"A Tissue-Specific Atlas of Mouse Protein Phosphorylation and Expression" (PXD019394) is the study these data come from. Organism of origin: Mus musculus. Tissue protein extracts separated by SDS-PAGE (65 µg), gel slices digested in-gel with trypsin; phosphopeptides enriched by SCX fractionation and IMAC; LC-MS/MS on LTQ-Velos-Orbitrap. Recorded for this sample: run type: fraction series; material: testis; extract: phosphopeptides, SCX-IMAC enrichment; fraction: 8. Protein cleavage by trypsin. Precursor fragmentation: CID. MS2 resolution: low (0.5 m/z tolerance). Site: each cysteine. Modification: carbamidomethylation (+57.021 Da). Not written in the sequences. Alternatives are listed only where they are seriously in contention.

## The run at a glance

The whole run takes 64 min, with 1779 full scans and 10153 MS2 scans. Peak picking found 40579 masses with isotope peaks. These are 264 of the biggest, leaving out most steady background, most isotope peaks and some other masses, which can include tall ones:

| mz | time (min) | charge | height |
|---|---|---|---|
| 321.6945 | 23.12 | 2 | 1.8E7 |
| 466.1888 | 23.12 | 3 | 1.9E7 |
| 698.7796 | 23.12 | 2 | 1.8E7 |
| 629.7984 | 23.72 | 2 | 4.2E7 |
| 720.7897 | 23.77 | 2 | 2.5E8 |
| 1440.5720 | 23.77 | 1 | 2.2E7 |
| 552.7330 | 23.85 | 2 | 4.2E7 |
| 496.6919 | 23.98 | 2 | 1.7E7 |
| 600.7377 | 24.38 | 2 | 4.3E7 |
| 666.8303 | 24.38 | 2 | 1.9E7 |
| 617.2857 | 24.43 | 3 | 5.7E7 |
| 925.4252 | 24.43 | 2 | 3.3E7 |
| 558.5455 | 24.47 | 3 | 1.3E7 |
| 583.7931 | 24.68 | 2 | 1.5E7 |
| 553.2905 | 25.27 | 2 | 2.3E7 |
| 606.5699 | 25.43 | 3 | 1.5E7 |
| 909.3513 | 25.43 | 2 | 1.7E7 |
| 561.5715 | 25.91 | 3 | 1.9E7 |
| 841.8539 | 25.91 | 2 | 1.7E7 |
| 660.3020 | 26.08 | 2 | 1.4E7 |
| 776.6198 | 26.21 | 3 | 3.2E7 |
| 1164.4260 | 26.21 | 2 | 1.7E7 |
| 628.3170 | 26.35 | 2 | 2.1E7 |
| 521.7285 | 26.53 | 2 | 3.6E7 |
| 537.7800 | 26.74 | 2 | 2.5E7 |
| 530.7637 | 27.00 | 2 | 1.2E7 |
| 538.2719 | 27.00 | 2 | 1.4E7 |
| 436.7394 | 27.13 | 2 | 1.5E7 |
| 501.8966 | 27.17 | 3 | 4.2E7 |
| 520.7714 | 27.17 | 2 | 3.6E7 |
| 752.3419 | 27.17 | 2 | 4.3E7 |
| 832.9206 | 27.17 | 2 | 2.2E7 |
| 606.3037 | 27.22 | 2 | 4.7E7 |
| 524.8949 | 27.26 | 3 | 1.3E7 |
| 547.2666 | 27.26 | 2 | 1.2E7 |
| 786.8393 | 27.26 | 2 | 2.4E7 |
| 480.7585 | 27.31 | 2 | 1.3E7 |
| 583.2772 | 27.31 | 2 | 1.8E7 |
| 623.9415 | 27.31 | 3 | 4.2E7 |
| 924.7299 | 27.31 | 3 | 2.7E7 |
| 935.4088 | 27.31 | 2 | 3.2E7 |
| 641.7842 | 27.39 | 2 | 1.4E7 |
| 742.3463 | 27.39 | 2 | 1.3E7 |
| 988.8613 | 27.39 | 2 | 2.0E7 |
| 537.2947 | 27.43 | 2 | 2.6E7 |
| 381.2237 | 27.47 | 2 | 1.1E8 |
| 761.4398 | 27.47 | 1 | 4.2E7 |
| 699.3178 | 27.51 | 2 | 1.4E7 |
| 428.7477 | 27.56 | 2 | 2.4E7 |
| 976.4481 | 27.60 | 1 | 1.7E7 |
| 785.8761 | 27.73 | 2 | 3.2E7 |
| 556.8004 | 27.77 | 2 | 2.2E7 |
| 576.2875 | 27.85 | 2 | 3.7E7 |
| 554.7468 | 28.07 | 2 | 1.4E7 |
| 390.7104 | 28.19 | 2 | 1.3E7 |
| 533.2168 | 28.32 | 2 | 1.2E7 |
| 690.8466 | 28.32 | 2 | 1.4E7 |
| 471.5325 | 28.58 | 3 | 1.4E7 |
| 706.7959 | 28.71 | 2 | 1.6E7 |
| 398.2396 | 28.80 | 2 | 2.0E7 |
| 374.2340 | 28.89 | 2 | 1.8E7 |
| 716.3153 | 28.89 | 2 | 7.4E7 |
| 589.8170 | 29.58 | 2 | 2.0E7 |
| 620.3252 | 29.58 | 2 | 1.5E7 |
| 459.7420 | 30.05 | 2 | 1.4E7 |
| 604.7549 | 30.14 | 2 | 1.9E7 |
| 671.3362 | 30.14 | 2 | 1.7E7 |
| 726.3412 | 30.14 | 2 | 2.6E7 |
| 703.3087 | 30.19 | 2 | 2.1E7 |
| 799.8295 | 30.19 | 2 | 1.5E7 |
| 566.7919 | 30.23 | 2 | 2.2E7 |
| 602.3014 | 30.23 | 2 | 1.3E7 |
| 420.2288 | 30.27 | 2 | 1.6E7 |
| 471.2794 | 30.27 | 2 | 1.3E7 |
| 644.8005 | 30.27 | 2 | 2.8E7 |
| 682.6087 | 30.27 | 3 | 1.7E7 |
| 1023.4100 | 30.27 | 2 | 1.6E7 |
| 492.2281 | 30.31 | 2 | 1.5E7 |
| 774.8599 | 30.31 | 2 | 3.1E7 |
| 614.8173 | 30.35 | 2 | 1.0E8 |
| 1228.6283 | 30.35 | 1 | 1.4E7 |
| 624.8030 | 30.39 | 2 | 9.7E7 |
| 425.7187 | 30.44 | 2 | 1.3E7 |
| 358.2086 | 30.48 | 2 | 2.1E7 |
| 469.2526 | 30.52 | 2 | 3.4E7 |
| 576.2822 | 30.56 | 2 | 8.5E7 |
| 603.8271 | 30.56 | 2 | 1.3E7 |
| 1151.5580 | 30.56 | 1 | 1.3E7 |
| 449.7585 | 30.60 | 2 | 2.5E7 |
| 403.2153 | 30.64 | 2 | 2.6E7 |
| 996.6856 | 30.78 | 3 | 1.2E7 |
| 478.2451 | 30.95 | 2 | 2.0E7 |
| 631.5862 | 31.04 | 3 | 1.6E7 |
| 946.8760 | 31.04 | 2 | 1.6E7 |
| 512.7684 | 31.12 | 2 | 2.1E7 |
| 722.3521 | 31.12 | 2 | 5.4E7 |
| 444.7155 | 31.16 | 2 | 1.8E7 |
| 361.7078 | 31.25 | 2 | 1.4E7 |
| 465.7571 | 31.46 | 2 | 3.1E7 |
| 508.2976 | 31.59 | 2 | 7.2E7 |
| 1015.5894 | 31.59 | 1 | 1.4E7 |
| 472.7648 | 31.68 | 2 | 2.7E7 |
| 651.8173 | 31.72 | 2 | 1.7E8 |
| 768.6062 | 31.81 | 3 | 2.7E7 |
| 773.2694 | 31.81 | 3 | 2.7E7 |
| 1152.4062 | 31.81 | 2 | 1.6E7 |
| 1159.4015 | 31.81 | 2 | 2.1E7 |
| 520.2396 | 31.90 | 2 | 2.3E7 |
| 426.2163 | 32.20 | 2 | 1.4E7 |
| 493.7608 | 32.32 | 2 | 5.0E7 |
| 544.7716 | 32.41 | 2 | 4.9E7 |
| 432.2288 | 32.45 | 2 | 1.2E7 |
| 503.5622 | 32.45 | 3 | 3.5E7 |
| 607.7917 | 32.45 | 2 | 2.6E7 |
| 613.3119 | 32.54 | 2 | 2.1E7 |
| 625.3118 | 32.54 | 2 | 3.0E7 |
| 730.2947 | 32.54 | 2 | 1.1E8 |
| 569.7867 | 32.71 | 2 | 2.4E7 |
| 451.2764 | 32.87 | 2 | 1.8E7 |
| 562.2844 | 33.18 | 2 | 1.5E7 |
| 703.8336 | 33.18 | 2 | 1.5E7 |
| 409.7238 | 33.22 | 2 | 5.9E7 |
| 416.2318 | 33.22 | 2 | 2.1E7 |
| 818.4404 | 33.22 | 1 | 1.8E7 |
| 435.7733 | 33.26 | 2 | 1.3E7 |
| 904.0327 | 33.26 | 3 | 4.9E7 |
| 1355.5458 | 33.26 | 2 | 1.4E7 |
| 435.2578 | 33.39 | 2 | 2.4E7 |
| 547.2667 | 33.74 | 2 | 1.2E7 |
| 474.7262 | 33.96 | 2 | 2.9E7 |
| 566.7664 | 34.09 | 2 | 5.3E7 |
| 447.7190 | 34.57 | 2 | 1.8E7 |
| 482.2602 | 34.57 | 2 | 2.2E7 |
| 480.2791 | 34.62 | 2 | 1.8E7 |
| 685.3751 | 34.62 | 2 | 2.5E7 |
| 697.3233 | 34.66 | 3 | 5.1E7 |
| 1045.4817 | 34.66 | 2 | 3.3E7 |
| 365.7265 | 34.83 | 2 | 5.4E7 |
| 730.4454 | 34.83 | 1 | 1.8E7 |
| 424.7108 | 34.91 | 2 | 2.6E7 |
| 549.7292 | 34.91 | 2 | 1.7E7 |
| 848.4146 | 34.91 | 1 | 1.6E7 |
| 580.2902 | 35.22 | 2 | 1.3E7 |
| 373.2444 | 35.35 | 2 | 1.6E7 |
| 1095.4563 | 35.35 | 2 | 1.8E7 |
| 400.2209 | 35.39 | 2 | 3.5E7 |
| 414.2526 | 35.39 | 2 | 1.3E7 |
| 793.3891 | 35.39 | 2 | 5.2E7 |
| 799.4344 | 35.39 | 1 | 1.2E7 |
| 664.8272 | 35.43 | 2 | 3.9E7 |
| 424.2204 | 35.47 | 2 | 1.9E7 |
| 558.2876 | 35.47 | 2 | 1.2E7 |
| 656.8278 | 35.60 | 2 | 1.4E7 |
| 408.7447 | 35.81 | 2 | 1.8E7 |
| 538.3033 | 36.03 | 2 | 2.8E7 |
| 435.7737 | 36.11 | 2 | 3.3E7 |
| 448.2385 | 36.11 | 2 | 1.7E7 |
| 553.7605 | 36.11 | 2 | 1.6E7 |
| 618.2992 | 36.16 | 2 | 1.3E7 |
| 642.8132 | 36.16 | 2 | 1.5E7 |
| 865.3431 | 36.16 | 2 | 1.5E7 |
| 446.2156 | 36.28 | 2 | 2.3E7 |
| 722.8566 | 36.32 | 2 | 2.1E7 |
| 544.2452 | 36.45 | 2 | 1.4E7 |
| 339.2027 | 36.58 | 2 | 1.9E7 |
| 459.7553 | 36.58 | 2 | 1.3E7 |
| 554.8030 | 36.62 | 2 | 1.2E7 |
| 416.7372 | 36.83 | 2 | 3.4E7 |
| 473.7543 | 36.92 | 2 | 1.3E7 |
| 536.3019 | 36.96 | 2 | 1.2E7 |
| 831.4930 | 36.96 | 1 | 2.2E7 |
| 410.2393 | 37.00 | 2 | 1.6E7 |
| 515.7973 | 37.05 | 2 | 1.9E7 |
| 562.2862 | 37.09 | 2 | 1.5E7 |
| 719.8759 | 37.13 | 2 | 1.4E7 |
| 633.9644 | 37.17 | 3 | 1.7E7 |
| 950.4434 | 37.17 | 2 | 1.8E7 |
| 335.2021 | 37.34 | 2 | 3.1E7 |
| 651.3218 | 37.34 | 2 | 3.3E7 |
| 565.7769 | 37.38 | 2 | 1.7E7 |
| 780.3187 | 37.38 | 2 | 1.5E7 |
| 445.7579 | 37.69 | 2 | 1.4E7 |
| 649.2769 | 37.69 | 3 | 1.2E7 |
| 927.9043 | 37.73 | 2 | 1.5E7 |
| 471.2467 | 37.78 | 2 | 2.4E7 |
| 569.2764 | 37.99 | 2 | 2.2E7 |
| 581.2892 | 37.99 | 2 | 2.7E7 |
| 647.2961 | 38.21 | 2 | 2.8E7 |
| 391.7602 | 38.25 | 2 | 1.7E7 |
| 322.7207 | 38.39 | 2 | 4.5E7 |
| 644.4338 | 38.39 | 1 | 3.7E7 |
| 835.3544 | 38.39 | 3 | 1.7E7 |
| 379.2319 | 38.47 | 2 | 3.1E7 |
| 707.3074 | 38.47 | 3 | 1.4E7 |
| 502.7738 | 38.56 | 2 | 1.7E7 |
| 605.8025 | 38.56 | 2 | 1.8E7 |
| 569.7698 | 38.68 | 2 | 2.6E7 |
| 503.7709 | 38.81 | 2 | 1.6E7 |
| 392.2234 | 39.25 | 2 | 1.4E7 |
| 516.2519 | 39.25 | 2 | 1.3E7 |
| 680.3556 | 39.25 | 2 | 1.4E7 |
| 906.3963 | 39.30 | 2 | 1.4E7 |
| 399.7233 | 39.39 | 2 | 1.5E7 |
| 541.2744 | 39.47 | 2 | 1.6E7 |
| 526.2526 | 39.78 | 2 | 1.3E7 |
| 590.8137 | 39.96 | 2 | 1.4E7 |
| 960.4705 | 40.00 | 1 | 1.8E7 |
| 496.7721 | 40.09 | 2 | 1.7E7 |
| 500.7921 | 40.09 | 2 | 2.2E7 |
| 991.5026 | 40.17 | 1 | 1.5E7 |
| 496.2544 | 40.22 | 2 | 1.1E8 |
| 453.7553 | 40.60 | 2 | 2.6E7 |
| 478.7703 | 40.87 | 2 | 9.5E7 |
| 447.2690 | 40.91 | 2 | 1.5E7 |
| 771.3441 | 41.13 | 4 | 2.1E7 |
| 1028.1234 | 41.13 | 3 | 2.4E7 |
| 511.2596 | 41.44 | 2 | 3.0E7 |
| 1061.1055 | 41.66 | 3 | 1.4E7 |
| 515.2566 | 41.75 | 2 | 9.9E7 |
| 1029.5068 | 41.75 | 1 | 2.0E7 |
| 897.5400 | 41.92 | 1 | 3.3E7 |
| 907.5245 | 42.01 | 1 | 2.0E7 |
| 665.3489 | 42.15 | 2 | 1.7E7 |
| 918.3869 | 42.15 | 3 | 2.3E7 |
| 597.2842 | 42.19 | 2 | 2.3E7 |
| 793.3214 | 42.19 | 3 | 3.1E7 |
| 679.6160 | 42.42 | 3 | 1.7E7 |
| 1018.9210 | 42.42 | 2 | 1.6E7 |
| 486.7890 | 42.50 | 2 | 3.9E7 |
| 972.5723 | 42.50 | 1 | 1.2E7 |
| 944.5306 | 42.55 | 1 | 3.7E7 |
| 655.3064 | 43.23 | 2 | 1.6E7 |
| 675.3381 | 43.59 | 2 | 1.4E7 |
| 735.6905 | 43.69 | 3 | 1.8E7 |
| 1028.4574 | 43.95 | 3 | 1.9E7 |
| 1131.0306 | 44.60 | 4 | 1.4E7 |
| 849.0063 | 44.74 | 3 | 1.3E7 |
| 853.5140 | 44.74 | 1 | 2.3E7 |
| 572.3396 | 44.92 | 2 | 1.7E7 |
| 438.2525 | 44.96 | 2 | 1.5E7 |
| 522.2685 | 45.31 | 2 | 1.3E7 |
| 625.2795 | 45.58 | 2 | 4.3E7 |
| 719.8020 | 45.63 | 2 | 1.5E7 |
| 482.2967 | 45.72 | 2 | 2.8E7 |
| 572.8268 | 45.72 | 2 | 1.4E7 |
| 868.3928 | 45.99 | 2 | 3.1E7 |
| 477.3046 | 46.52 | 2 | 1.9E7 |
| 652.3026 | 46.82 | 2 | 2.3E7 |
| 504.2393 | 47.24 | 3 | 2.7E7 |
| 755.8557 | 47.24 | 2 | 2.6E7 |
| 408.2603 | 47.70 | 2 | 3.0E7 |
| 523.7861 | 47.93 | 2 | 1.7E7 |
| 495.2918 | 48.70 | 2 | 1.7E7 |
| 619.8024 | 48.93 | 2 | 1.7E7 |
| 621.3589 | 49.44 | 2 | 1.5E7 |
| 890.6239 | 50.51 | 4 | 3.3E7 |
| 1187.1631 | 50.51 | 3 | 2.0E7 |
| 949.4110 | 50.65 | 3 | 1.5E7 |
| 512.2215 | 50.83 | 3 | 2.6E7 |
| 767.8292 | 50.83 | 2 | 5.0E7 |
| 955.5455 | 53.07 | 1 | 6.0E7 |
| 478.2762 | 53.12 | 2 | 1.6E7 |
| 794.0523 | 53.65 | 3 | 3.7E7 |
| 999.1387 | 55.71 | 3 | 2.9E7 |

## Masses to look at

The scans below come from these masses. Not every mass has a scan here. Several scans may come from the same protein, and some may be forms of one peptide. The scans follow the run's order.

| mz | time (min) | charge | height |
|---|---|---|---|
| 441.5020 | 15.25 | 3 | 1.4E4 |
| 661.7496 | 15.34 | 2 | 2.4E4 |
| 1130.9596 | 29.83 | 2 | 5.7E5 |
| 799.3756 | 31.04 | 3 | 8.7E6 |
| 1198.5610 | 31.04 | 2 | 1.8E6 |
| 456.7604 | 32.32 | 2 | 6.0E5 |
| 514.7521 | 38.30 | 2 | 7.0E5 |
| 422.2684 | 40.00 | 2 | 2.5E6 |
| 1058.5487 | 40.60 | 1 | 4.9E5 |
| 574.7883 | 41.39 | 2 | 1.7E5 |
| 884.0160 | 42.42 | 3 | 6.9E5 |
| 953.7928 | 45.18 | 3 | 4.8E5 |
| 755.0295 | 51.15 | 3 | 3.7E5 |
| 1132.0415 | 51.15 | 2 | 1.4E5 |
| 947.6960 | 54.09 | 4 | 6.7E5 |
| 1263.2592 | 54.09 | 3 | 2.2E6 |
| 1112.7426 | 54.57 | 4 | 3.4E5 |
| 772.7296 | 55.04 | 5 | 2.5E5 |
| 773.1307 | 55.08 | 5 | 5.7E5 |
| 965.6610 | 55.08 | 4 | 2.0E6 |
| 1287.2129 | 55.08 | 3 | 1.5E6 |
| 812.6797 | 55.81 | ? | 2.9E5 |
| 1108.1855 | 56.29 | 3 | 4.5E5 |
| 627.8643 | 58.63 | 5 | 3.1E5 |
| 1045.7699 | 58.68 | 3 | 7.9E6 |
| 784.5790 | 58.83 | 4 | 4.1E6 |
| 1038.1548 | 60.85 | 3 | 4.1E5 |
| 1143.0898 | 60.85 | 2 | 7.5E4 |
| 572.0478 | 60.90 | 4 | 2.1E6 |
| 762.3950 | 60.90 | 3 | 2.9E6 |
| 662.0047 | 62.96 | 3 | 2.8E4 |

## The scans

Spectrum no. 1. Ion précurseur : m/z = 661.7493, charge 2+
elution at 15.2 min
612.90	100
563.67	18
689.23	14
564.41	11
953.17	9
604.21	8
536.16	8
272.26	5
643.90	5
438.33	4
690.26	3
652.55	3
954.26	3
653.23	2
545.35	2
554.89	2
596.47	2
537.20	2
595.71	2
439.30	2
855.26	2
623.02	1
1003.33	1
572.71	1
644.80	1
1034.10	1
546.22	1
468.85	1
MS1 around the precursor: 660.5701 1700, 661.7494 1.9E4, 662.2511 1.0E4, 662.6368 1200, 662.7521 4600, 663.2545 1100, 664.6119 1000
Interpreted peaks: [(272.26, "y2"), (536.16, "y4"), (563.67, "b4"), (438.33, "y4-98"), (545.35, "b4-18"), (689.23, "b6-98"), (953.17, "b8-98"), (612.90, "precursor-98^2+"), (537.20, "y4 13C"), (690.26, "b6-98 13C"), (954.26, "b8-98 13C")]
Proposed sequence: YRNEGS[+79.9663]PS[+79.9663]PR
Assignment confidence: near certain, 99%
From: Zinc finger CCCH domain-containing protein 13 (Zc3h13, E9Q784)

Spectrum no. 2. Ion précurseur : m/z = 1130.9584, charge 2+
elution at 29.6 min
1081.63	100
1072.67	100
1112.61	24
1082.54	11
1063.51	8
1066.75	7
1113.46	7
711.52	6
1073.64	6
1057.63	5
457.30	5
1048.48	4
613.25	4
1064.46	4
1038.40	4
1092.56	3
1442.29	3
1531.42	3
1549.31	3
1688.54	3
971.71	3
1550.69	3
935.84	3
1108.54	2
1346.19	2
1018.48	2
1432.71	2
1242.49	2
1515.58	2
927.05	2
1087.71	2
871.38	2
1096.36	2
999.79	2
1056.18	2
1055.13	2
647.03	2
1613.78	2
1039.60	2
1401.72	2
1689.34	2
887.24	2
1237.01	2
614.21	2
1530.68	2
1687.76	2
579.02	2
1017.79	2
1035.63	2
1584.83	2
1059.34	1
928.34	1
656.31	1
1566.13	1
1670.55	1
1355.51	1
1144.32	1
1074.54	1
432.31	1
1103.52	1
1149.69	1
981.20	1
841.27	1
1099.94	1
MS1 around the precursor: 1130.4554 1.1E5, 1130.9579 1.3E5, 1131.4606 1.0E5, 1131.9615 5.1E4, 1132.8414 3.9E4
Interpreted peaks: [(457.30, "y4"), (927.05, "y8"), (1242.49, "y11"), (1018.48, "b10"), (1549.31, "b15"), (613.25, "y6-98"), (1038.40, "y9-18"), (1144.32, "y11-98"), (1515.58, "y15-98"), (1531.42, "b15-18"), (1081.63, "precursor-98^2+"), (614.21, "y6-98 13C")]
Proposed sequence: AMAEEDNGSIGEETDSS[+79.9663]PGRK as its M+1 isotope
Assignment confidence: very likely, 85%
Runners-up: AMAEEDNGSIGEETDS[+79.9663]SPGRK as its M+1 isotope, long shot, 10%
The doubt is over which residue is modified.
From: Stromal interaction molecule 1 (Stim1, P70302)

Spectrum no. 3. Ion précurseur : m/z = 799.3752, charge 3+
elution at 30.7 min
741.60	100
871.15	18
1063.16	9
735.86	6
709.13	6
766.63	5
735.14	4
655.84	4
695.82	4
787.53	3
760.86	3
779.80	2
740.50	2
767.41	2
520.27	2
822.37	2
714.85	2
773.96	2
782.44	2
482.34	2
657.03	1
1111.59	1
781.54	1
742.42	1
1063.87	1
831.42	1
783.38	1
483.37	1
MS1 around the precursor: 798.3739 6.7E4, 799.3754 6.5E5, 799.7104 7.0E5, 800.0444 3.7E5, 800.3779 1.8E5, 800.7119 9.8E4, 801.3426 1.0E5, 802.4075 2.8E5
Interpreted peaks: [(695.82, "y12^2+"), (871.15, "y16^2+"), (1063.16, "y20^2+"), (741.60, "y21^3+")]
Proposed sequence: SSPPATDPGPVPSS[+79.9663]PSQEPPTKR
Assignment confidence: likely, 65%
Runners-up: SSPPATDPGPVPS[+79.9663]SPSQEPPTKR, long shot, 15%; none of these, long shot, 20%
The doubt is over which residue is modified.
From: UBX domain-containing protein 1 (Ubxn1, Q922Y1), if the peptide is right

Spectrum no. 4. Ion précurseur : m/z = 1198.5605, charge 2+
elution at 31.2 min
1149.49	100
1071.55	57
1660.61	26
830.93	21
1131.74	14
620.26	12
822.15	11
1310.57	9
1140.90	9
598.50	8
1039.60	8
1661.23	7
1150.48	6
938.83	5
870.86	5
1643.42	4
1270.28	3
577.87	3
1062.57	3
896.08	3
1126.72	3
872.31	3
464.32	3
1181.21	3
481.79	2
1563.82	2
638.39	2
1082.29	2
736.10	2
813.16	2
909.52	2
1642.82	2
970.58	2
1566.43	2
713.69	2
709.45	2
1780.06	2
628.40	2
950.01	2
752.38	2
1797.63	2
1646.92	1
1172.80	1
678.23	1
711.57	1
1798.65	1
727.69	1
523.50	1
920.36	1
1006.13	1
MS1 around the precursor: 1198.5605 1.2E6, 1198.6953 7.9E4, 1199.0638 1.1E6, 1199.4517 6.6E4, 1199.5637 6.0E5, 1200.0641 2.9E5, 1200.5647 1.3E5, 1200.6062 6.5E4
Interpreted peaks: [(598.50, "y5"), (1039.60, "y9"), (1126.72, "y10"), (1310.57, "y12"), (1563.82, "y15"), (1660.61, "y16"), (830.93, "y16^2+"), (1071.55, "y21^2+"), (736.10, "b7"), (1642.82, "y16-18"), (822.15, "y16-18^2+"), (638.39, "b7-98"), (872.31, "b9-18"), (1149.49, "precursor-98^2+")]
Proposed sequence: SS[+79.9663]PPATDPGPVPSSPSQEPPTKR
Assignment confidence: likely, 80%
Runners-up: S[+79.9663]SPPATDPGPVPSSPSQEPPTKR, long shot, 20%
The doubt is over which residue is modified.
From: UBX domain-containing protein 1 (Ubxn1, Q922Y1)

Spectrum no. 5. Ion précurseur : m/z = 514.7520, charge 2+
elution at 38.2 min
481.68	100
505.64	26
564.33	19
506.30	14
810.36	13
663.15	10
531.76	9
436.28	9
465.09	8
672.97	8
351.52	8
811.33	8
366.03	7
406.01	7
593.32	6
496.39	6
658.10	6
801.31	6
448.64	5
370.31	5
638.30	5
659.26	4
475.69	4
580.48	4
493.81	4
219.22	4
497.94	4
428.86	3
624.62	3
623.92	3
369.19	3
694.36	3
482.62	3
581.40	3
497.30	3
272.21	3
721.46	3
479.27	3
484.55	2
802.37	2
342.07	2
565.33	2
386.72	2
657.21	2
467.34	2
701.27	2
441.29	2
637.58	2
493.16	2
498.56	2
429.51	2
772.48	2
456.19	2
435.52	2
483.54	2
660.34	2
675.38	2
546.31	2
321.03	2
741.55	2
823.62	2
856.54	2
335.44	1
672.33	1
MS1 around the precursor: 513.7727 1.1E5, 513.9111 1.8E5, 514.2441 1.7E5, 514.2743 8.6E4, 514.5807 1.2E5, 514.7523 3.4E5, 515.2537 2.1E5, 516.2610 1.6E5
Interpreted peaks: [(436.28, "y3"), (564.33, "y4"), (465.09, "b4"), (593.32, "b5"), (694.36, "b6"), (505.64, "precursor-18^2+")]
Proposed sequence: LIGT[+79.9663]KTCR
Assignment confidence: very likely, 85%
Runners-up: none of these, long shot, 15%
From: Histone-lysine N-methyltransferase EZH2 (Ezh2, Q61188)

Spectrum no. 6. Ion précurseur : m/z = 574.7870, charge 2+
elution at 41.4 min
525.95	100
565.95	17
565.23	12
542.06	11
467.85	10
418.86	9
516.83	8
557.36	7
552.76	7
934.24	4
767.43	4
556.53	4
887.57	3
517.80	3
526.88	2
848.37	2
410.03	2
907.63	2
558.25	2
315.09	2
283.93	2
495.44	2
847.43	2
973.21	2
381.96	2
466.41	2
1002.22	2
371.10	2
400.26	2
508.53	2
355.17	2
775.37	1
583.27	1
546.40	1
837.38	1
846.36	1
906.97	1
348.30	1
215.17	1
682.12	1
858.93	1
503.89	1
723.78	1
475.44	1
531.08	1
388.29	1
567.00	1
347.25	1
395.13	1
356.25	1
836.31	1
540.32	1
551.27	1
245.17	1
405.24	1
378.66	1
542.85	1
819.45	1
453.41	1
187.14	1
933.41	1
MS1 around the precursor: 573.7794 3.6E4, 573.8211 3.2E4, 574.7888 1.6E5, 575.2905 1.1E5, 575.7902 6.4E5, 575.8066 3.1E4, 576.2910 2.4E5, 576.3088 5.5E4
Interpreted peaks: [(934.24, "y8"), (836.31, "y8-98"), (418.86, "y8-98^2+"), (467.85, "y8^2+ or b5-98"), (525.95, "precursor-98^2+")]
Proposed sequence: TLS[+79.9663]ALGLEHK
Assignment confidence: near certain, 99%
From: Cilia- and flagella-associated protein 45 (Cfap45, Q9D9U9)

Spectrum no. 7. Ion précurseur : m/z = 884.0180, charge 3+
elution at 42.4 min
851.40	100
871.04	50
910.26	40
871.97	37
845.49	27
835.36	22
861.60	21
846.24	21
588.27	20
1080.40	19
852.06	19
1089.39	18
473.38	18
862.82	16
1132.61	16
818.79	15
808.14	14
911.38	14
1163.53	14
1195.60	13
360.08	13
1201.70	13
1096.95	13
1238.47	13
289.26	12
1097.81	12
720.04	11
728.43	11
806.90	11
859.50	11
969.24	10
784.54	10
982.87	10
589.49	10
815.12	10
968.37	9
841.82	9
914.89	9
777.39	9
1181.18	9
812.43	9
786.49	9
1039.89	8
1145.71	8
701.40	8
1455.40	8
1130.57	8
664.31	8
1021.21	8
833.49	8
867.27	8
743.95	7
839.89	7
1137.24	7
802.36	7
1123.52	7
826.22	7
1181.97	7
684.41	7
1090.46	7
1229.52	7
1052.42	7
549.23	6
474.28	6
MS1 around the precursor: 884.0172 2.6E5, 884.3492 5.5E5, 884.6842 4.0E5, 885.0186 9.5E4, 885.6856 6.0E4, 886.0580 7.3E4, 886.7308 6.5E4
Interpreted peaks: [(289.26, "y2"), (360.08, "y3"), (473.38, "y4"), (588.27, "y5"), (701.40, "y6"), (861.60, "y7"), (1455.40, "y11"), (728.43, "y11^2+"), (871.04, "y14^2+"), (969.24, "y16^2+"), (1130.57, "y18^2+"), (910.26, "b7"), (1080.40, "b9"), (1195.60, "b10"), (815.12, "b13^2+"), (1089.39, "b17^2+"), (1238.47, "b20^2+"), (684.41, "y6-17"), (833.49, "y13-18^2+"), (1201.70, "y19-18^2+"), (812.43, "b7-98"), (549.23, "b10-98^2+"), (846.24, "b14-98^2+"), (982.87, "b16-98^2+"), (1096.95, "b18-98^2+"), (1132.61, "b19-98^2+"), (1229.52, "b20-18^2+"), (851.40, "precursor-98^3+"), (474.28, "y4 13C"), (911.38, "b7 13C")]
Proposed sequence: TECRS[+79.9663]PVGLDCCNCCLDLANR
Assignment confidence: very likely, 90%
Runners-up: T[+79.9663]ECRSPVGLDCCNCCLDLANR, long shot, 5%
The doubt is over which residue is modified.
From: Isoform 3 of TSC22 domain family protein 3 (Tsc22d3, Q9Z2S7-3) (or a close relative)

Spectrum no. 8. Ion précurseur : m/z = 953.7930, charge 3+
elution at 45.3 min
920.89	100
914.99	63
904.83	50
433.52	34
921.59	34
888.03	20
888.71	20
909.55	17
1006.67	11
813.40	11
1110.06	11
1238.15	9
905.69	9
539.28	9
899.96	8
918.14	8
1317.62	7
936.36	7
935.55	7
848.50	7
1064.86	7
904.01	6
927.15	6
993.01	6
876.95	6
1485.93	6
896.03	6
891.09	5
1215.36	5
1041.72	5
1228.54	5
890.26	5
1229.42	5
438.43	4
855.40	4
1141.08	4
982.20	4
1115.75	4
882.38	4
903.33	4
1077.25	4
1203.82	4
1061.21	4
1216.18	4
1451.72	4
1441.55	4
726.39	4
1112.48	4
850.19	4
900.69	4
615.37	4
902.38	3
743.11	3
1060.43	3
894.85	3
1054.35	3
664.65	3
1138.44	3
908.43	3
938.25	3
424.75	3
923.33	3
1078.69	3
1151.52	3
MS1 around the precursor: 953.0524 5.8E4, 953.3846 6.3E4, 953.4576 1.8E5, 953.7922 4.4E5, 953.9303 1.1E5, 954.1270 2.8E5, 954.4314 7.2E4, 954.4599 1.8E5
Interpreted peaks: [(433.52, "y7^2+"), (539.28, "y9^2+"), (899.96, "y15^2+"), (1041.72, "y18^2+"), (908.43, "y16-98^2+"), (1110.06, "y19^2+ or b20^2+"), (920.89, "precursor-98^3+")]
Proposed sequence: VVLSLQHAPDATSNS[+79.9663]T[+79.9663]PDPQRVPLR as its M+1 isotope
Assignment confidence: long shot, 35%
Runners-up: VVLSLQHAPDATS[+79.9663]NST[+79.9663]PDPQRVPLR as its M+1 isotope, long shot, 20%; VVLSLQHAPDATS[+79.9663]NS[+79.9663]TPDPQRVPLR as its M+1 isotope, long shot, 10%; VVLSLQHAPDAT[+79.9663]SNST[+79.9663]PDPQRVPLR as its M+1 isotope, long shot, 5%; none of these, long shot, 30%
The doubt is over which residue is modified.
From: Nuclear pore complex protein Nup98-Nup96 (Nup98, Q6PFD9), if the peptide is right

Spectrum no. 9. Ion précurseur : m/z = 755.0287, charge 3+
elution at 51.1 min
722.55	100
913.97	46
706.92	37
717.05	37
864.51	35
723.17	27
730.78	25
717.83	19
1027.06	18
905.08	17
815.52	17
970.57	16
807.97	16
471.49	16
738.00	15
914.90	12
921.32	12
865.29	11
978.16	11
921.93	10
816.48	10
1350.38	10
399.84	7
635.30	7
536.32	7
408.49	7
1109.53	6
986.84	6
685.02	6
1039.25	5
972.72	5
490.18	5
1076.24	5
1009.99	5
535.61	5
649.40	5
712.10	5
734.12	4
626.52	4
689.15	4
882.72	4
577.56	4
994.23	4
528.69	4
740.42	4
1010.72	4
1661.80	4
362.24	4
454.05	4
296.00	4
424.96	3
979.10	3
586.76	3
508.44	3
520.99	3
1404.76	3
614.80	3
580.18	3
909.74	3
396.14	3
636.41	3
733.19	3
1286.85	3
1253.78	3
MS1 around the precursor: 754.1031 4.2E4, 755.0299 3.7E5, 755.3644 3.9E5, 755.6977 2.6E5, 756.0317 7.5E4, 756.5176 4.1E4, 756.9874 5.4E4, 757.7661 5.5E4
Interpreted peaks: [(362.24, "y3"), (490.18, "y4"), (815.52, "y7"), (635.30, "y11^2+"), (807.97, "y14^2+"), (864.51, "y15^2+"), (913.97, "y16^2+"), (970.57, "y17^2+"), (1027.06, "y18^2+"), (536.32, "b5"), (649.40, "b6"), (1109.53, "b10"), (471.49, "y9-98^2+"), (528.69, "y10-98^2+"), (905.08, "y16-18^2+"), (921.32, "y17-98^2+"), (978.16, "y18-98^2+"), (1009.99, "b19-98^2+"), (722.55, "precursor-98^3+"), (816.48, "y7 13C")]
Proposed sequence: LPLIVIDDDDDGS[+79.9663]PDLKNTK
Assignment confidence: near certain, 98%
From: Germ cell nuclear acidic protein (Gcna, A0A1D9BZF0)

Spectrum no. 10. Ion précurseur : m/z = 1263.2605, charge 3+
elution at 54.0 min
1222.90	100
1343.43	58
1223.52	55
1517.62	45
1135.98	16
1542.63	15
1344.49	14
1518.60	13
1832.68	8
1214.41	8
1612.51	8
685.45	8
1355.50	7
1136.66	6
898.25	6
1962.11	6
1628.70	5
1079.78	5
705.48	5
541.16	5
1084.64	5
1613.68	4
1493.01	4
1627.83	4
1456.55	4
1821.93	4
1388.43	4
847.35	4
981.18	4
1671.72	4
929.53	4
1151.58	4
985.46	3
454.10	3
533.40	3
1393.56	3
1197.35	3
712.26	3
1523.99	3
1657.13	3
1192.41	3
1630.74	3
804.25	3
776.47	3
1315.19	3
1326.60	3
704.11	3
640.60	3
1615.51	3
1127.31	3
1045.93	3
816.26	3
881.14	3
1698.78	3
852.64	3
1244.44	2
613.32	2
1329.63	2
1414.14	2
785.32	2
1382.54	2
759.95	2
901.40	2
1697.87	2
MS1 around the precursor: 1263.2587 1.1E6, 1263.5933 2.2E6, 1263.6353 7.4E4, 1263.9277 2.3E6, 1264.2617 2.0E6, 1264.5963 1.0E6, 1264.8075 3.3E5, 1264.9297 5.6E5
Interpreted peaks: [(533.40, "y5"), (847.35, "y9"), (1192.41, "y12"), (1517.62, "y15"), (1630.74, "y16"), (1832.68, "y18"), (1045.93, "y20^2+"), (1222.90, "y23^2+"), (1393.56, "y26^2+"), (1671.72, "y31^2+"), (704.11, "b7"), (1244.44, "b12"), (1343.43, "b13"), (1135.98, "b21^2+"), (985.46, "b10-17"), (1326.60, "b13-17"), (1214.41, "y23-18^2+ or y23-17^2+"), (1542.63, "y29^2+ or b29^2+"), (1344.49, "b13 13C"), (1518.60, "y15 13C")]
Proposed sequence: DGSSVEEVKAELVPEQEEAMLPVEESEAAGDGVETK
Assignment confidence: near certain, 99%
From: Nuclear autoantigenic sperm protein (Nasp, Q99MD9)

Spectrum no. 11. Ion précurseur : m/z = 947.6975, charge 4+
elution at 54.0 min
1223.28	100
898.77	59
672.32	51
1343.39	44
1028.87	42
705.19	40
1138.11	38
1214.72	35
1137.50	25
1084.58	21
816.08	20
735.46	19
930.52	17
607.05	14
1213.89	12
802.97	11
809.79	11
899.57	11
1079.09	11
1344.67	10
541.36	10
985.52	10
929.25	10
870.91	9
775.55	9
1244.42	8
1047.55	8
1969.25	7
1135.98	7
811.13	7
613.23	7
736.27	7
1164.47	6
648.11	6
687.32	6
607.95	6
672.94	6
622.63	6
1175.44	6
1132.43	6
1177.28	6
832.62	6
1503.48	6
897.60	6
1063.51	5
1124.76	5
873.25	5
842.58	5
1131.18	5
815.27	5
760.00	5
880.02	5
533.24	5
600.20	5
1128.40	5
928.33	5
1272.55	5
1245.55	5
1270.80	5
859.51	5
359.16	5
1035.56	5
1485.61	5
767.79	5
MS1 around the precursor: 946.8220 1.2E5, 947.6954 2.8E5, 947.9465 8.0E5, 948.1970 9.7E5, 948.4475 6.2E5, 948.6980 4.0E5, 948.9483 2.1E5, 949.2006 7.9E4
The same neutral mass as scan 10, in a different charge state and at about the same time. Recurring here: that scan's b12, b13, b21^2+, y5 and y23^2+.
Interpreted peaks: [(533.24, "y5"), (648.11, "y6"), (705.19, "y7"), (1063.51, "y11"), (816.08, "y16^2+"), (1223.28, "y23^2+"), (1272.55, "y24^2+"), (1028.87, "y29^3+"), (802.97, "b8"), (1131.18, "b11"), (1244.42, "b12"), (622.63, "b12^2+"), (1343.39, "b13"), (672.32, "b13^2+"), (1079.09, "b20^2+"), (1135.98, "b21^2+"), (1213.89, "y23-18^2+"), (1245.55, "b12 13C")]
Proposed sequence: DGSSVEEVKAELVPEQEEAMLPVEESEAAGDGVETK
Assignment confidence: very likely, 90%
From: Nuclear autoantigenic sperm protein (Nasp, Q99MD9)

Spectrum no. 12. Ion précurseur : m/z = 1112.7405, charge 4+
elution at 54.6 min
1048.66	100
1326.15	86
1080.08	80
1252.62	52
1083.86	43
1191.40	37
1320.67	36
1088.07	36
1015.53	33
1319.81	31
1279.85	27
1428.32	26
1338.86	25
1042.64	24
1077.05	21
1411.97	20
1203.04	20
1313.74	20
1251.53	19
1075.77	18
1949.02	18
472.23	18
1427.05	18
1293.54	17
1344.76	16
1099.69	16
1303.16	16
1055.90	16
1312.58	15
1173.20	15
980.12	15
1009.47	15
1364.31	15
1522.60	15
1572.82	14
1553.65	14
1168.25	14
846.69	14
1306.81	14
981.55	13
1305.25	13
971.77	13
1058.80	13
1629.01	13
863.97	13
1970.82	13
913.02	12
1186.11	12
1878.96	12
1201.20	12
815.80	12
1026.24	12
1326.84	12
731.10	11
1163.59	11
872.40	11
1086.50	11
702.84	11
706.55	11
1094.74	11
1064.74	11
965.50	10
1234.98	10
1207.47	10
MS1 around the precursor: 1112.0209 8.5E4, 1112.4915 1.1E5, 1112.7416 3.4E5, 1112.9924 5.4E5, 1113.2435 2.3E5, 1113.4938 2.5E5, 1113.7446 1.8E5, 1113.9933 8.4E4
Interpreted peaks: [(472.23, "y4"), (1191.40, "y11"), (1077.05, "y20^2+"), (1522.60, "b27^2+"), (1015.53, "b27^3+"), (1629.01, "b29^2+"), (1086.50, "b29^3+"), (1326.15, "b36^3+"), (1048.66, "b28^3+ or y19^2+"), (1088.07, "precursor-98^4+")]
Proposed sequence: NTT[+79.9663]VCEISSGDETS[+79.9663]DIDRPGGQKLPLIVIDDDDDGSPDLK as its M+1 isotope
Assignment confidence: long shot, 10%
Runners-up: NT[+79.9663]TVCEISSGDETS[+79.9663]DIDRPGGQKLPLIVIDDDDDGSPDLK as its M+1 isotope, long shot, 10%; NTT[+79.9663]VCEIS[+79.9663]SGDETSDIDRPGGQKLPLIVIDDDDDGSPDLK as its M+1 isotope, long shot, 10%; NT[+79.9663]TVCEIS[+79.9663]SGDETSDIDRPGGQKLPLIVIDDDDDGSPDLK as its M+1 isotope, long shot, 5%; none of these, likely, 65%
The doubt is over which residue is modified.
From: Germ cell nuclear acidic protein (Gcna, A0A1D9BZF0), if the peptide is right

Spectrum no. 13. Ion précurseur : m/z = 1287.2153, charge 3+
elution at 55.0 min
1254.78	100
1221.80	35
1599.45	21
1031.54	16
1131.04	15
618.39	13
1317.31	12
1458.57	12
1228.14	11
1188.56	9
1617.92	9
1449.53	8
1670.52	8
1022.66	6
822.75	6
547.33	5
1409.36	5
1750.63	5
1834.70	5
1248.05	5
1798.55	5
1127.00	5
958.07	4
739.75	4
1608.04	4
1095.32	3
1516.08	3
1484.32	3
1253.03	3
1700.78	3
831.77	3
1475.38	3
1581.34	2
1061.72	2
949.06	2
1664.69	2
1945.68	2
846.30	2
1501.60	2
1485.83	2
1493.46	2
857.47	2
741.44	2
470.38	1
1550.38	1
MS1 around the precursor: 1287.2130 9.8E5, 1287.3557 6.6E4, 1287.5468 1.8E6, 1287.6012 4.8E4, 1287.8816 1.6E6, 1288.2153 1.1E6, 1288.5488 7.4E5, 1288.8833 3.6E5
Interpreted peaks: [(741.44, "y6"), (618.39, "y11^2+"), (739.75, "y14^2+"), (958.07, "y18^2+"), (1031.54, "y19^2+"), (1095.32, "y20^2+"), (1131.04, "y21^2+"), (1188.56, "y22^2+"), (1253.03, "y23^2+"), (1317.31, "y24^2+"), (1458.57, "y26^2+"), (547.33, "b5"), (1484.32, "b12"), (1599.45, "b13"), (1670.52, "b14"), (1798.55, "b15"), (1945.68, "b16"), (949.06, "y18-18^2+"), (1022.66, "y19-18^2+"), (1449.53, "y26-18^2+"), (1608.04, "y29-98^2+"), (846.30, "b8-98"), (1501.60, "b13-98"), (1581.34, "b13-18"), (1700.78, "b15-98"), (1475.38, "b27-98^2+"), (1254.78, "precursor-98^3+")]
Proposed sequence: SAFKLDS[+79.9663]DS[+79.9663]DEEDAQFFSMASGVPQTPAPEPSRR
Assignment confidence: very likely, 90%
From: Autophagy-related protein 2 homolog A (Atg2a, Q6P4T0)

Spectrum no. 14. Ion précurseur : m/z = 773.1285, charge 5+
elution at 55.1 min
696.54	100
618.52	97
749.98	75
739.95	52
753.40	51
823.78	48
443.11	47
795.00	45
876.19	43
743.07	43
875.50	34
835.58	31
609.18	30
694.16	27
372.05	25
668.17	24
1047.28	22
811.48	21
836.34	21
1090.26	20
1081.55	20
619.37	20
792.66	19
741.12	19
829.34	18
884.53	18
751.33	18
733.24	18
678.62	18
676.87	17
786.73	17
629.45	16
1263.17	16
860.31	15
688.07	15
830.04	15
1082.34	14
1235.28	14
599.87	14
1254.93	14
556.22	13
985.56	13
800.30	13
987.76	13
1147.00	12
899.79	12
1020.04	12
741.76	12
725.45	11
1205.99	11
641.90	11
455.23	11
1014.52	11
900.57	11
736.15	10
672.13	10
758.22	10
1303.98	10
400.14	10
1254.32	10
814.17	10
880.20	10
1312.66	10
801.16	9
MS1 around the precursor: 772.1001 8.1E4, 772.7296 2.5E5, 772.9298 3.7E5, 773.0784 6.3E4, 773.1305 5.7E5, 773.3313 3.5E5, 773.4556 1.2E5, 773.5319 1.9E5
Interpreted peaks: [(618.52, "y11^2+"), (696.54, "y13^2+"), (739.95, "y14^2+"), (884.53, "y17^2+"), (829.34, "b7"), (556.22, "b9^2+"), (743.07, "b12^2+"), (800.30, "b13^2+"), (899.79, "b15^2+"), (1047.28, "b17^2+"), (1090.26, "b18^2+"), (1235.28, "b21^2+"), (400.14, "y3-18"), (629.45, "b11-98^2+"), (751.33, "b13-98^2+"), (1081.55, "b18-18^2+"), (1312.66, "b24-98^2+"), (835.58, "b14^2+ or y23^3+"), (753.40, "precursor-98^5+")]
Proposed sequence: S[+79.9663]AFKLDSDS[+79.9663]DEEDAQFFSMASGVPQTPAPEPSRR as its M+2 isotope
Assignment confidence: toss-up, 40%
Runners-up: S[+79.9663]AFKLDS[+79.9663]DSDEEDAQFFSMASGVPQTPAPEPSRR as its M+2 isotope, long shot, 35%; SAFKLDS[+79.9663]DS[+79.9663]DEEDAQFFSMASGVPQTPAPEPSRR as its M+2 isotope, long shot, 10%; none of these, long shot, 15%
The doubt is over which residue is modified.
From: Autophagy-related protein 2 homolog A (Atg2a, Q6P4T0), if the peptide is right

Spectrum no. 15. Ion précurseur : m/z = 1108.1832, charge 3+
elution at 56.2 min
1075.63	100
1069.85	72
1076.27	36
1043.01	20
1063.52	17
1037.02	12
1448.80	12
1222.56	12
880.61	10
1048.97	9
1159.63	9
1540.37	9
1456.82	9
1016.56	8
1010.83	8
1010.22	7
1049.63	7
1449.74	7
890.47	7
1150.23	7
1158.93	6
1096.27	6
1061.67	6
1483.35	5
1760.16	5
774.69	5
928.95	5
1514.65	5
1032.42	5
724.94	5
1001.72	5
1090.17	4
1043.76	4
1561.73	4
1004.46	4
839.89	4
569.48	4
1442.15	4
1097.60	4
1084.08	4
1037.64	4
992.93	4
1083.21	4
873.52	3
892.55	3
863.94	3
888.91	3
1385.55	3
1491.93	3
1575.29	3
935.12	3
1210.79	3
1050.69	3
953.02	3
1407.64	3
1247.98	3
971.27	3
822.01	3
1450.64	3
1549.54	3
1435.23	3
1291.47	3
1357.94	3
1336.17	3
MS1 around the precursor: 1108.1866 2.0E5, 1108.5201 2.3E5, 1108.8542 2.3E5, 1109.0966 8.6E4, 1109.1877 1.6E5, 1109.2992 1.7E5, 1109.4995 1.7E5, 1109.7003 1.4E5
Interpreted peaks: [(569.48, "y5"), (1222.56, "y12"), (1448.80, "y14"), (724.94, "y14^2+"), (1760.16, "y17"), (1456.82, "y28^2+"), (1540.37, "y29^2+"), (1061.67, "y20-98^2+"), (1407.64, "y28-98^2+"), (888.91, "b17-98^2+"), (880.61, "y17^2+ or y8-18"), (1075.63, "precursor-98^3+"), (1449.74, "y14 13C")]
Proposed sequence: RSS[+79.9663]GGGAATT[+79.9663]PRHS[+79.9663]PTLPEPGGLSLELPLAR
Assignment confidence: long shot, 30%
Runners-up: RS[+79.9663]SGGGAATT[+79.9663]PRHS[+79.9663]PTLPEPGGLSLELPLAR, long shot, 20%; RS[+79.9663]S[+79.9663]GGGAATTPRHS[+79.9663]PTLPEPGGLSLELPLAR, long shot, 10%; RSS[+79.9663]GGGAAT[+79.9663]TPRHS[+79.9663]PTLPEPGGLSLELPLAR, long shot, 5%; none of these, long shot, 35%
The doubt is over which residue is modified.
From: RNA-binding protein MEX3D (Mex3d, Q3UE17), if the peptide is right

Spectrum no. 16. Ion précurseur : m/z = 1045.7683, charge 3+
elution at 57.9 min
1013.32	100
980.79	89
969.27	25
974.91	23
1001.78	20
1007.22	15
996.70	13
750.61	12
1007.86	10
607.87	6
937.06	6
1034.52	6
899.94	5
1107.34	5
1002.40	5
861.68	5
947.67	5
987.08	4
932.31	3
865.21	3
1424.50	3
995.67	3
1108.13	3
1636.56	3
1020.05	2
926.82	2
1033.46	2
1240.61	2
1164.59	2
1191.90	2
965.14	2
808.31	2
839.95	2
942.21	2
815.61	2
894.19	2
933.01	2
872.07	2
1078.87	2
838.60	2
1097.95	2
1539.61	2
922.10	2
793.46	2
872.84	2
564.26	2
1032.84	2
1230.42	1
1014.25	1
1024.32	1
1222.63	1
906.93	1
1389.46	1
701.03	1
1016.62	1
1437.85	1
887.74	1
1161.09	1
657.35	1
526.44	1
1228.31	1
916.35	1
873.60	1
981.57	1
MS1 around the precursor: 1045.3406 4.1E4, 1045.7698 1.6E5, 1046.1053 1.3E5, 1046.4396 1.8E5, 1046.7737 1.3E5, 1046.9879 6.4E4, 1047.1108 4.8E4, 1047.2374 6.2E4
Interpreted peaks: [(607.87, "y11^2+"), (750.61, "y13^2+"), (1107.34, "y19^2+"), (1164.59, "y20^2+"), (1007.86, "y25^3+"), (1636.56, "b13"), (1033.46, "y18-18^2+"), (932.31, "y24-98^3+"), (974.91, "y25-98^3+"), (996.70, "b16-17^2+"), (1240.61, "b21-18^2+"), (1001.78, "y25-18^3+ or y25-17^3+"), (1013.32, "precursor-98^3+")]
Proposed sequence: DQDS[+79.9663]S[+79.9663]DDERALEDWVSSETTALPRPR
Assignment confidence: very likely, 90%
From: DDB1- and CUL4-associated factor 8 (Dcaf8, Q8N7N5)

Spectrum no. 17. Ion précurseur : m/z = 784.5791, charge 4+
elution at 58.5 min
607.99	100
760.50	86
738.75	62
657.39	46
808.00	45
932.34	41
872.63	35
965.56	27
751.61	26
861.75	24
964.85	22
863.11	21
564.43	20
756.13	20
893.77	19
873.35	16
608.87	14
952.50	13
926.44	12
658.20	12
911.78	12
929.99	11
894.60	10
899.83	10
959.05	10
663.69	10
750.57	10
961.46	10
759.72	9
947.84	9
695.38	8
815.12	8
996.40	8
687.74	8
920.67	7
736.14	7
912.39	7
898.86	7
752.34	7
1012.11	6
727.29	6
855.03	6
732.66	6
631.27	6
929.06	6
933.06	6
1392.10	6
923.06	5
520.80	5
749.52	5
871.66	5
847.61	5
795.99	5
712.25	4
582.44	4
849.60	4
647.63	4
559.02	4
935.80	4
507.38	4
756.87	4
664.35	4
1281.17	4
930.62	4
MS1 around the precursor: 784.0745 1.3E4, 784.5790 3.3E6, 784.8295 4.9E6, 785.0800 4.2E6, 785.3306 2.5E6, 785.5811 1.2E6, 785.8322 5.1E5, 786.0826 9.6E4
Interpreted peaks: [(520.80, "y9^2+"), (564.43, "y10^2+"), (607.99, "y11^2+"), (657.39, "y12^2+"), (750.57, "y13^2+"), (872.63, "y15^2+"), (929.06, "y16^2+"), (738.75, "y19^3+"), (926.44, "y23^3+"), (961.46, "b15^2+"), (507.38, "y4-18"), (932.34, "y24-98^3+"), (712.25, "b12-98^2+"), (863.11, "b14-98^2+"), (952.50, "b15-18^2+"), (808.00, "y14^2+ or b6"), (911.78, "b14^2+ or y8"), (964.85, "y17^2+ or y24^3+"), (760.50, "precursor-98^4+")]
Proposed sequence: DQDS[+79.9663]S[+79.9663]DDERALEDWVSSETTALPRPR
Assignment confidence: near certain, 99%
From: DDB1- and CUL4-associated factor 8 (Dcaf8, Q8N7N5)

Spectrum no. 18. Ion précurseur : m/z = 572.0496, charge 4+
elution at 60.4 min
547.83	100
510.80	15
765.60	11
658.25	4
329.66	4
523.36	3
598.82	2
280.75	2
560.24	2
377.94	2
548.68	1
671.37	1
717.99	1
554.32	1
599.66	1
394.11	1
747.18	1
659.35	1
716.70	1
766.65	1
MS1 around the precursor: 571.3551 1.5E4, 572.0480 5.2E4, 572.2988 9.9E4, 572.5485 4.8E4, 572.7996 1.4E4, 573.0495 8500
Interpreted peaks: [(765.60, "y14^2+"), (510.80, "y14^3+"), (598.82, "y16^3+"), (658.25, "b6-98"), (329.66, "b6-98^2+"), (547.83, "precursor-98^4+"), (659.35, "b6-98 13C")]
Proposed sequence: GPRT[+79.9663]PS[+79.9663]PPPPILEDIILGKK
Assignment confidence: very likely, 90%
From: Zinc finger CCCH domain-containing protein 13 (Zc3h13, E9Q784)

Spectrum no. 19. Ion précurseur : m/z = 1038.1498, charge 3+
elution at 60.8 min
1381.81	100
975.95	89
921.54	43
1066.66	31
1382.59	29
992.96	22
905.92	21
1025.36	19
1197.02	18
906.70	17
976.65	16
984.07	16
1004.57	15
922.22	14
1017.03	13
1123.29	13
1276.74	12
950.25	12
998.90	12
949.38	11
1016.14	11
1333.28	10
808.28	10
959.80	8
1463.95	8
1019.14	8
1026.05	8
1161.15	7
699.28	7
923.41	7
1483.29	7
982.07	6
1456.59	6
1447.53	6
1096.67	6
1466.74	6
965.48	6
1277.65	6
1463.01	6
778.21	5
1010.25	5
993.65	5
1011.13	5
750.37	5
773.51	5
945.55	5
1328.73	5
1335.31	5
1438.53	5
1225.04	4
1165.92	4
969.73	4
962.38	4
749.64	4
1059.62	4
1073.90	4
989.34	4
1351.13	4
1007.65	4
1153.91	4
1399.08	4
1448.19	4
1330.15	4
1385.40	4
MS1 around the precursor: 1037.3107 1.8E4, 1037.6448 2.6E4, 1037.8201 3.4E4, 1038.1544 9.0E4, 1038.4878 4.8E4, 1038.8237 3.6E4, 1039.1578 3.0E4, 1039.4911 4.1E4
Interpreted peaks: [(808.28, "y14^2+"), (905.92, "y16^2+"), (949.38, "y17^2+"), (992.96, "y18^2+"), (1066.66, "y19^2+"), (1123.29, "y20^2+"), (1197.02, "y21^2+"), (1276.74, "y22^2+"), (1333.28, "y23^2+"), (1381.81, "y24^2+"), (921.54, "y24^3+"), (975.95, "y25^3+"), (922.22, "b16^2+"), (1483.29, "b26^2+"), (1025.36, "y9-18"), (984.07, "y18-18^2+")]
Proposed sequence: VSYPLCFIFSSPVGCKPEQQMMYAGSK as its M+1 isotope
Assignment confidence: very likely, 90%
From: Glia maturation factor beta (Gmfb, Q9CQI3) (or a close relative)

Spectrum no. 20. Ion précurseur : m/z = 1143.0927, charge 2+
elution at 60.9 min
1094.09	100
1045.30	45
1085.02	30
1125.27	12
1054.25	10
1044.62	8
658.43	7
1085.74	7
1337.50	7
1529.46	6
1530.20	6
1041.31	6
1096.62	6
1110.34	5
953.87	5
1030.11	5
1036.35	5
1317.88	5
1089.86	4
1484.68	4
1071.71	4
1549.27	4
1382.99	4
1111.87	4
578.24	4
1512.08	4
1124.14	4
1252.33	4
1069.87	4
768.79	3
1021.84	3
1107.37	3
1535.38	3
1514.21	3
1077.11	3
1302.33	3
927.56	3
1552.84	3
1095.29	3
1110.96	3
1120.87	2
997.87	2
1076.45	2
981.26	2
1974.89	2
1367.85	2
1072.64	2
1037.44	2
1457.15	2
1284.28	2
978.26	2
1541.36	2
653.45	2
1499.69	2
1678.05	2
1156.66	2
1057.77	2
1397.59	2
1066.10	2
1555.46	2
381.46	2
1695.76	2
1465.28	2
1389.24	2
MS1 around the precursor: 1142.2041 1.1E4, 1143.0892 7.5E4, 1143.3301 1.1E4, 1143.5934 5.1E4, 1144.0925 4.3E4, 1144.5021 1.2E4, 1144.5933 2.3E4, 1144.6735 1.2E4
Interpreted peaks: [(1974.89, "y17"), (1499.69, "b13"), (653.45, "y6-18"), (1317.88, "y12-18"), (1512.08, "y14-18"), (658.43, "b6-98"), (1094.09, "precursor-98^2+")]
Proposed sequence: GPRT[+79.9663]PS[+79.9663]PPPPILEDIILGKK
Assignment confidence: very likely, 90%
From: Zinc finger CCCH domain-containing protein 13 (Zc3h13, E9Q784)

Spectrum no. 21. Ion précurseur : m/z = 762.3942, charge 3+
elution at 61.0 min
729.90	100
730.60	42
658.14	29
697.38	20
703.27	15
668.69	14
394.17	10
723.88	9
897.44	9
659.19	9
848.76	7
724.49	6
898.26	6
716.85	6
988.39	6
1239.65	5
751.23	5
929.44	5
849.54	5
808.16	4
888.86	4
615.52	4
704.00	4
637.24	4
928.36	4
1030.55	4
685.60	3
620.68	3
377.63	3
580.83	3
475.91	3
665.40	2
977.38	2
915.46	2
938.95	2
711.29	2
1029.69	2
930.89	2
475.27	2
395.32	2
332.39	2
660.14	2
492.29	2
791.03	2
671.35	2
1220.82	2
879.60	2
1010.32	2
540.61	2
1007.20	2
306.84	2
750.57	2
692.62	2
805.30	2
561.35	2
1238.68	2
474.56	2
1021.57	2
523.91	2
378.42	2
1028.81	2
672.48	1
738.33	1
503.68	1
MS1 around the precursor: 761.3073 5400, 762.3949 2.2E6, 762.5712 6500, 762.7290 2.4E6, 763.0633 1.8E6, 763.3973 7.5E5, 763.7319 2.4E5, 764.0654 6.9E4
Interpreted peaks: [(332.39, "y3"), (915.46, "y8"), (668.69, "y12^2+"), (716.85, "y13^2+"), (492.29, "b4"), (977.38, "b17^2+"), (938.95, "y17-98^2+"), (394.17, "b4-98"), (658.14, "b6-98"), (928.36, "b17-98^2+"), (897.44, "y16^2+ or y8-18"), (729.90, "precursor-98^3+"), (395.32, "b4-98 13C"), (659.19, "b6-98 13C")]
Proposed sequence: GPRT[+79.9663]PS[+79.9663]PPPPILEDIILGKK
Assignment confidence: near certain, 99%
From: Zinc finger CCCH domain-containing protein 13 (Zc3h13, E9Q784)

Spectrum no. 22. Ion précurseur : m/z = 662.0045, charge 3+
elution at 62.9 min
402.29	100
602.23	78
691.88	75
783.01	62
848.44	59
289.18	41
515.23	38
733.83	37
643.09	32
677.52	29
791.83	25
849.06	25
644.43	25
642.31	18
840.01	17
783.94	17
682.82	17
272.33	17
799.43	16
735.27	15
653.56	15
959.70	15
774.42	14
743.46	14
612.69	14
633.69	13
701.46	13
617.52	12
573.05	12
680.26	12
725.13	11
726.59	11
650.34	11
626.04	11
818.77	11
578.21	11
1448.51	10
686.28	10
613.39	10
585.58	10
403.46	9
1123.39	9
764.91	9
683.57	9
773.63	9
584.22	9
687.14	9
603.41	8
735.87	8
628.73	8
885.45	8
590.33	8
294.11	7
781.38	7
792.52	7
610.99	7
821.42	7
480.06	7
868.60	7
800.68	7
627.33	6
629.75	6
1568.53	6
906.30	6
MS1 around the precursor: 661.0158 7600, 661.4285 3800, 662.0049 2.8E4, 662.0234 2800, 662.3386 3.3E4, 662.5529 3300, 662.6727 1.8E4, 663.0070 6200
Interpreted peaks: [(289.18, "y2"), (402.29, "y3"), (515.23, "y4"), (602.23, "y5"), (701.46, "y6"), (959.70, "y8"), (480.06, "y8^2+"), (1568.53, "y13"), (578.21, "b10^2+"), (642.31, "b11^2+"), (691.88, "b12^2+"), (735.27, "b13^2+"), (791.83, "b14^2+"), (848.44, "b15^2+"), (584.22, "y5-18"), (643.09, "b12-98^2+"), (682.82, "b12-18^2+"), (686.28, "b13-98^2+"), (726.59, "b13-18^2+"), (783.01, "b14-18^2+"), (799.43, "b15-98^2+"), (403.46, "y3 13C"), (603.41, "y5 13C")]
Proposed sequence: KSSLIS[+79.9663]SLEEEVSILNR
Assignment confidence: toss-up, 40%
Runners-up: KSSLISS[+79.9663]LEEEVSILNR, long shot, 30%; KSS[+79.9663]LISSLEEEVSILNR, long shot, 15%; KS[+79.9663]SLISSLEEEVSILNR, long shot, 10%
The doubt is over which residue is modified.
From: Nuclear mitotic apparatus protein 1 (Numa1, E9Q7G0)

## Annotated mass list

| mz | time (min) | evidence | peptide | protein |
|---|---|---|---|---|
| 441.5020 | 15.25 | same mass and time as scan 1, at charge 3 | YRNEGS[+79.9663]PS[+79.9663]PR | Zc3h13 |
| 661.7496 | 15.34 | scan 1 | YRNEGS[+79.9663]PS[+79.9663]PR | Zc3h13 |
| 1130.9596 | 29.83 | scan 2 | AMAEEDNGSIGEETDSS[+79.9663]PGRK as its M+1 isotope (site uncertain) | Stim1 |
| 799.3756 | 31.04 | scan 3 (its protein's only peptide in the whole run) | SSPPATDPGPVPSS[+79.9663]PSQEPPTKR (uncertain) | Ubxn1, if the peptide is right (rests on one peptide) |
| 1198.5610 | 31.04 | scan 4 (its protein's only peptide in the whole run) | SS[+79.9663]PPATDPGPVPSSPSQEPPTKR (site uncertain) | Ubxn1 (rests on one peptide) |
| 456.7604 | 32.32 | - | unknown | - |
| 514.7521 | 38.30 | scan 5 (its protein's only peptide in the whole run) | LIGT[+79.9663]KTCR | Ezh2 (rests on one peptide) |
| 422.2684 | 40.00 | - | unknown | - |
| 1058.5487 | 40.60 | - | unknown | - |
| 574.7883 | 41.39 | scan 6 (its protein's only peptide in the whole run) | TLS[+79.9663]ALGLEHK | Cfap45 (rests on one peptide) |
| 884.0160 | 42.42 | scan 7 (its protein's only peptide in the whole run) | TECRS[+79.9663]PVGLDCCNCCLDLANR (site uncertain) | Tsc22d3 (or a close relative) (rests on one peptide) |
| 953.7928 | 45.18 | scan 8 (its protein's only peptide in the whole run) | VVLSLQHAPDATSNS[+79.9663]T[+79.9663]PDPQRVPLR as its M+1 isotope (only a guess) | Nup98, if the peptide is right (rests on one peptide) |
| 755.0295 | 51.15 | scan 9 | LPLIVIDDDDDGS[+79.9663]PDLKNTK | Gcna |
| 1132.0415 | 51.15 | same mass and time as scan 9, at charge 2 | LPLIVIDDDDDGS[+79.9663]PDLKNTK | Gcna |
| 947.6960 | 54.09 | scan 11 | DGSSVEEVKAELVPEQEEAMLPVEESEAAGDGVETK | Nasp |
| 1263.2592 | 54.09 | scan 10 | DGSSVEEVKAELVPEQEEAMLPVEESEAAGDGVETK | Nasp |
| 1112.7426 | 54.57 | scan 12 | NTT[+79.9663]VCEISSGDETS[+79.9663]DIDRPGGQKLPLIVIDDDDDGSPDLK as its M+1 isotope (only a guess) | Gcna, if the peptide is right |
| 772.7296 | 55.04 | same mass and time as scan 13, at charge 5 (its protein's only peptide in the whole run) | SAFKLDS[+79.9663]DS[+79.9663]DEEDAQFFSMASGVPQTPAPEPSRR | Atg2a (rests on one peptide) |
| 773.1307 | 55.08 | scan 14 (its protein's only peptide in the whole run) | S[+79.9663]AFKLDSDS[+79.9663]DEEDAQFFSMASGVPQTPAPEPSRR as its M+2 isotope (only a guess) | Atg2a, if the peptide is right (rests on one peptide) |
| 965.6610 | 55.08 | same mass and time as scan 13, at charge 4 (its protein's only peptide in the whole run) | SAFKLDS[+79.9663]DS[+79.9663]DEEDAQFFSMASGVPQTPAPEPSRR | Atg2a (rests on one peptide) |
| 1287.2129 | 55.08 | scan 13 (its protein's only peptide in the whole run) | SAFKLDS[+79.9663]DS[+79.9663]DEEDAQFFSMASGVPQTPAPEPSRR | Atg2a (rests on one peptide) |
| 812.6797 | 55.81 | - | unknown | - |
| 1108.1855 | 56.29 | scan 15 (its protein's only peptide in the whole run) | RSS[+79.9663]GGGAATT[+79.9663]PRHS[+79.9663]PTLPEPGGLSLELPLAR (only a guess) | Mex3d, if the peptide is right (rests on one peptide) |
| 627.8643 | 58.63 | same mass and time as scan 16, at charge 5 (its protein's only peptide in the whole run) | DQDS[+79.9663]S[+79.9663]DDERALEDWVSSETTALPRPR | Dcaf8 (rests on one peptide) |
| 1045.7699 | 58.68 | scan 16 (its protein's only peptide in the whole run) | DQDS[+79.9663]S[+79.9663]DDERALEDWVSSETTALPRPR | Dcaf8 (rests on one peptide) |
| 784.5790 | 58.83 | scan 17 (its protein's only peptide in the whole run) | DQDS[+79.9663]S[+79.9663]DDERALEDWVSSETTALPRPR | Dcaf8 (rests on one peptide) |
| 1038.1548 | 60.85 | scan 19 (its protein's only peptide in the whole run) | VSYPLCFIFSSPVGCKPEQQMMYAGSK as its M+1 isotope | Gmfb (or a close relative) (rests on one peptide) |
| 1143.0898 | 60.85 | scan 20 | GPRT[+79.9663]PS[+79.9663]PPPPILEDIILGKK | Zc3h13 |
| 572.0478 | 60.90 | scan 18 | GPRT[+79.9663]PS[+79.9663]PPPPILEDIILGKK | Zc3h13 |
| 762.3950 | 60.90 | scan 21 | GPRT[+79.9663]PS[+79.9663]PPPPILEDIILGKK | Zc3h13 |
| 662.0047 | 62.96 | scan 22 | KSSLIS[+79.9663]SLEEEVSILNR (site uncertain) | Numa1 |

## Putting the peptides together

- Scans 1, 18, 20 and 21: 2 peptides of Zinc finger CCCH domain-containing protein 13 (Zc3h13, E9Q784). These scans cover residues 260-279 and 902-911 of its 1729 residues.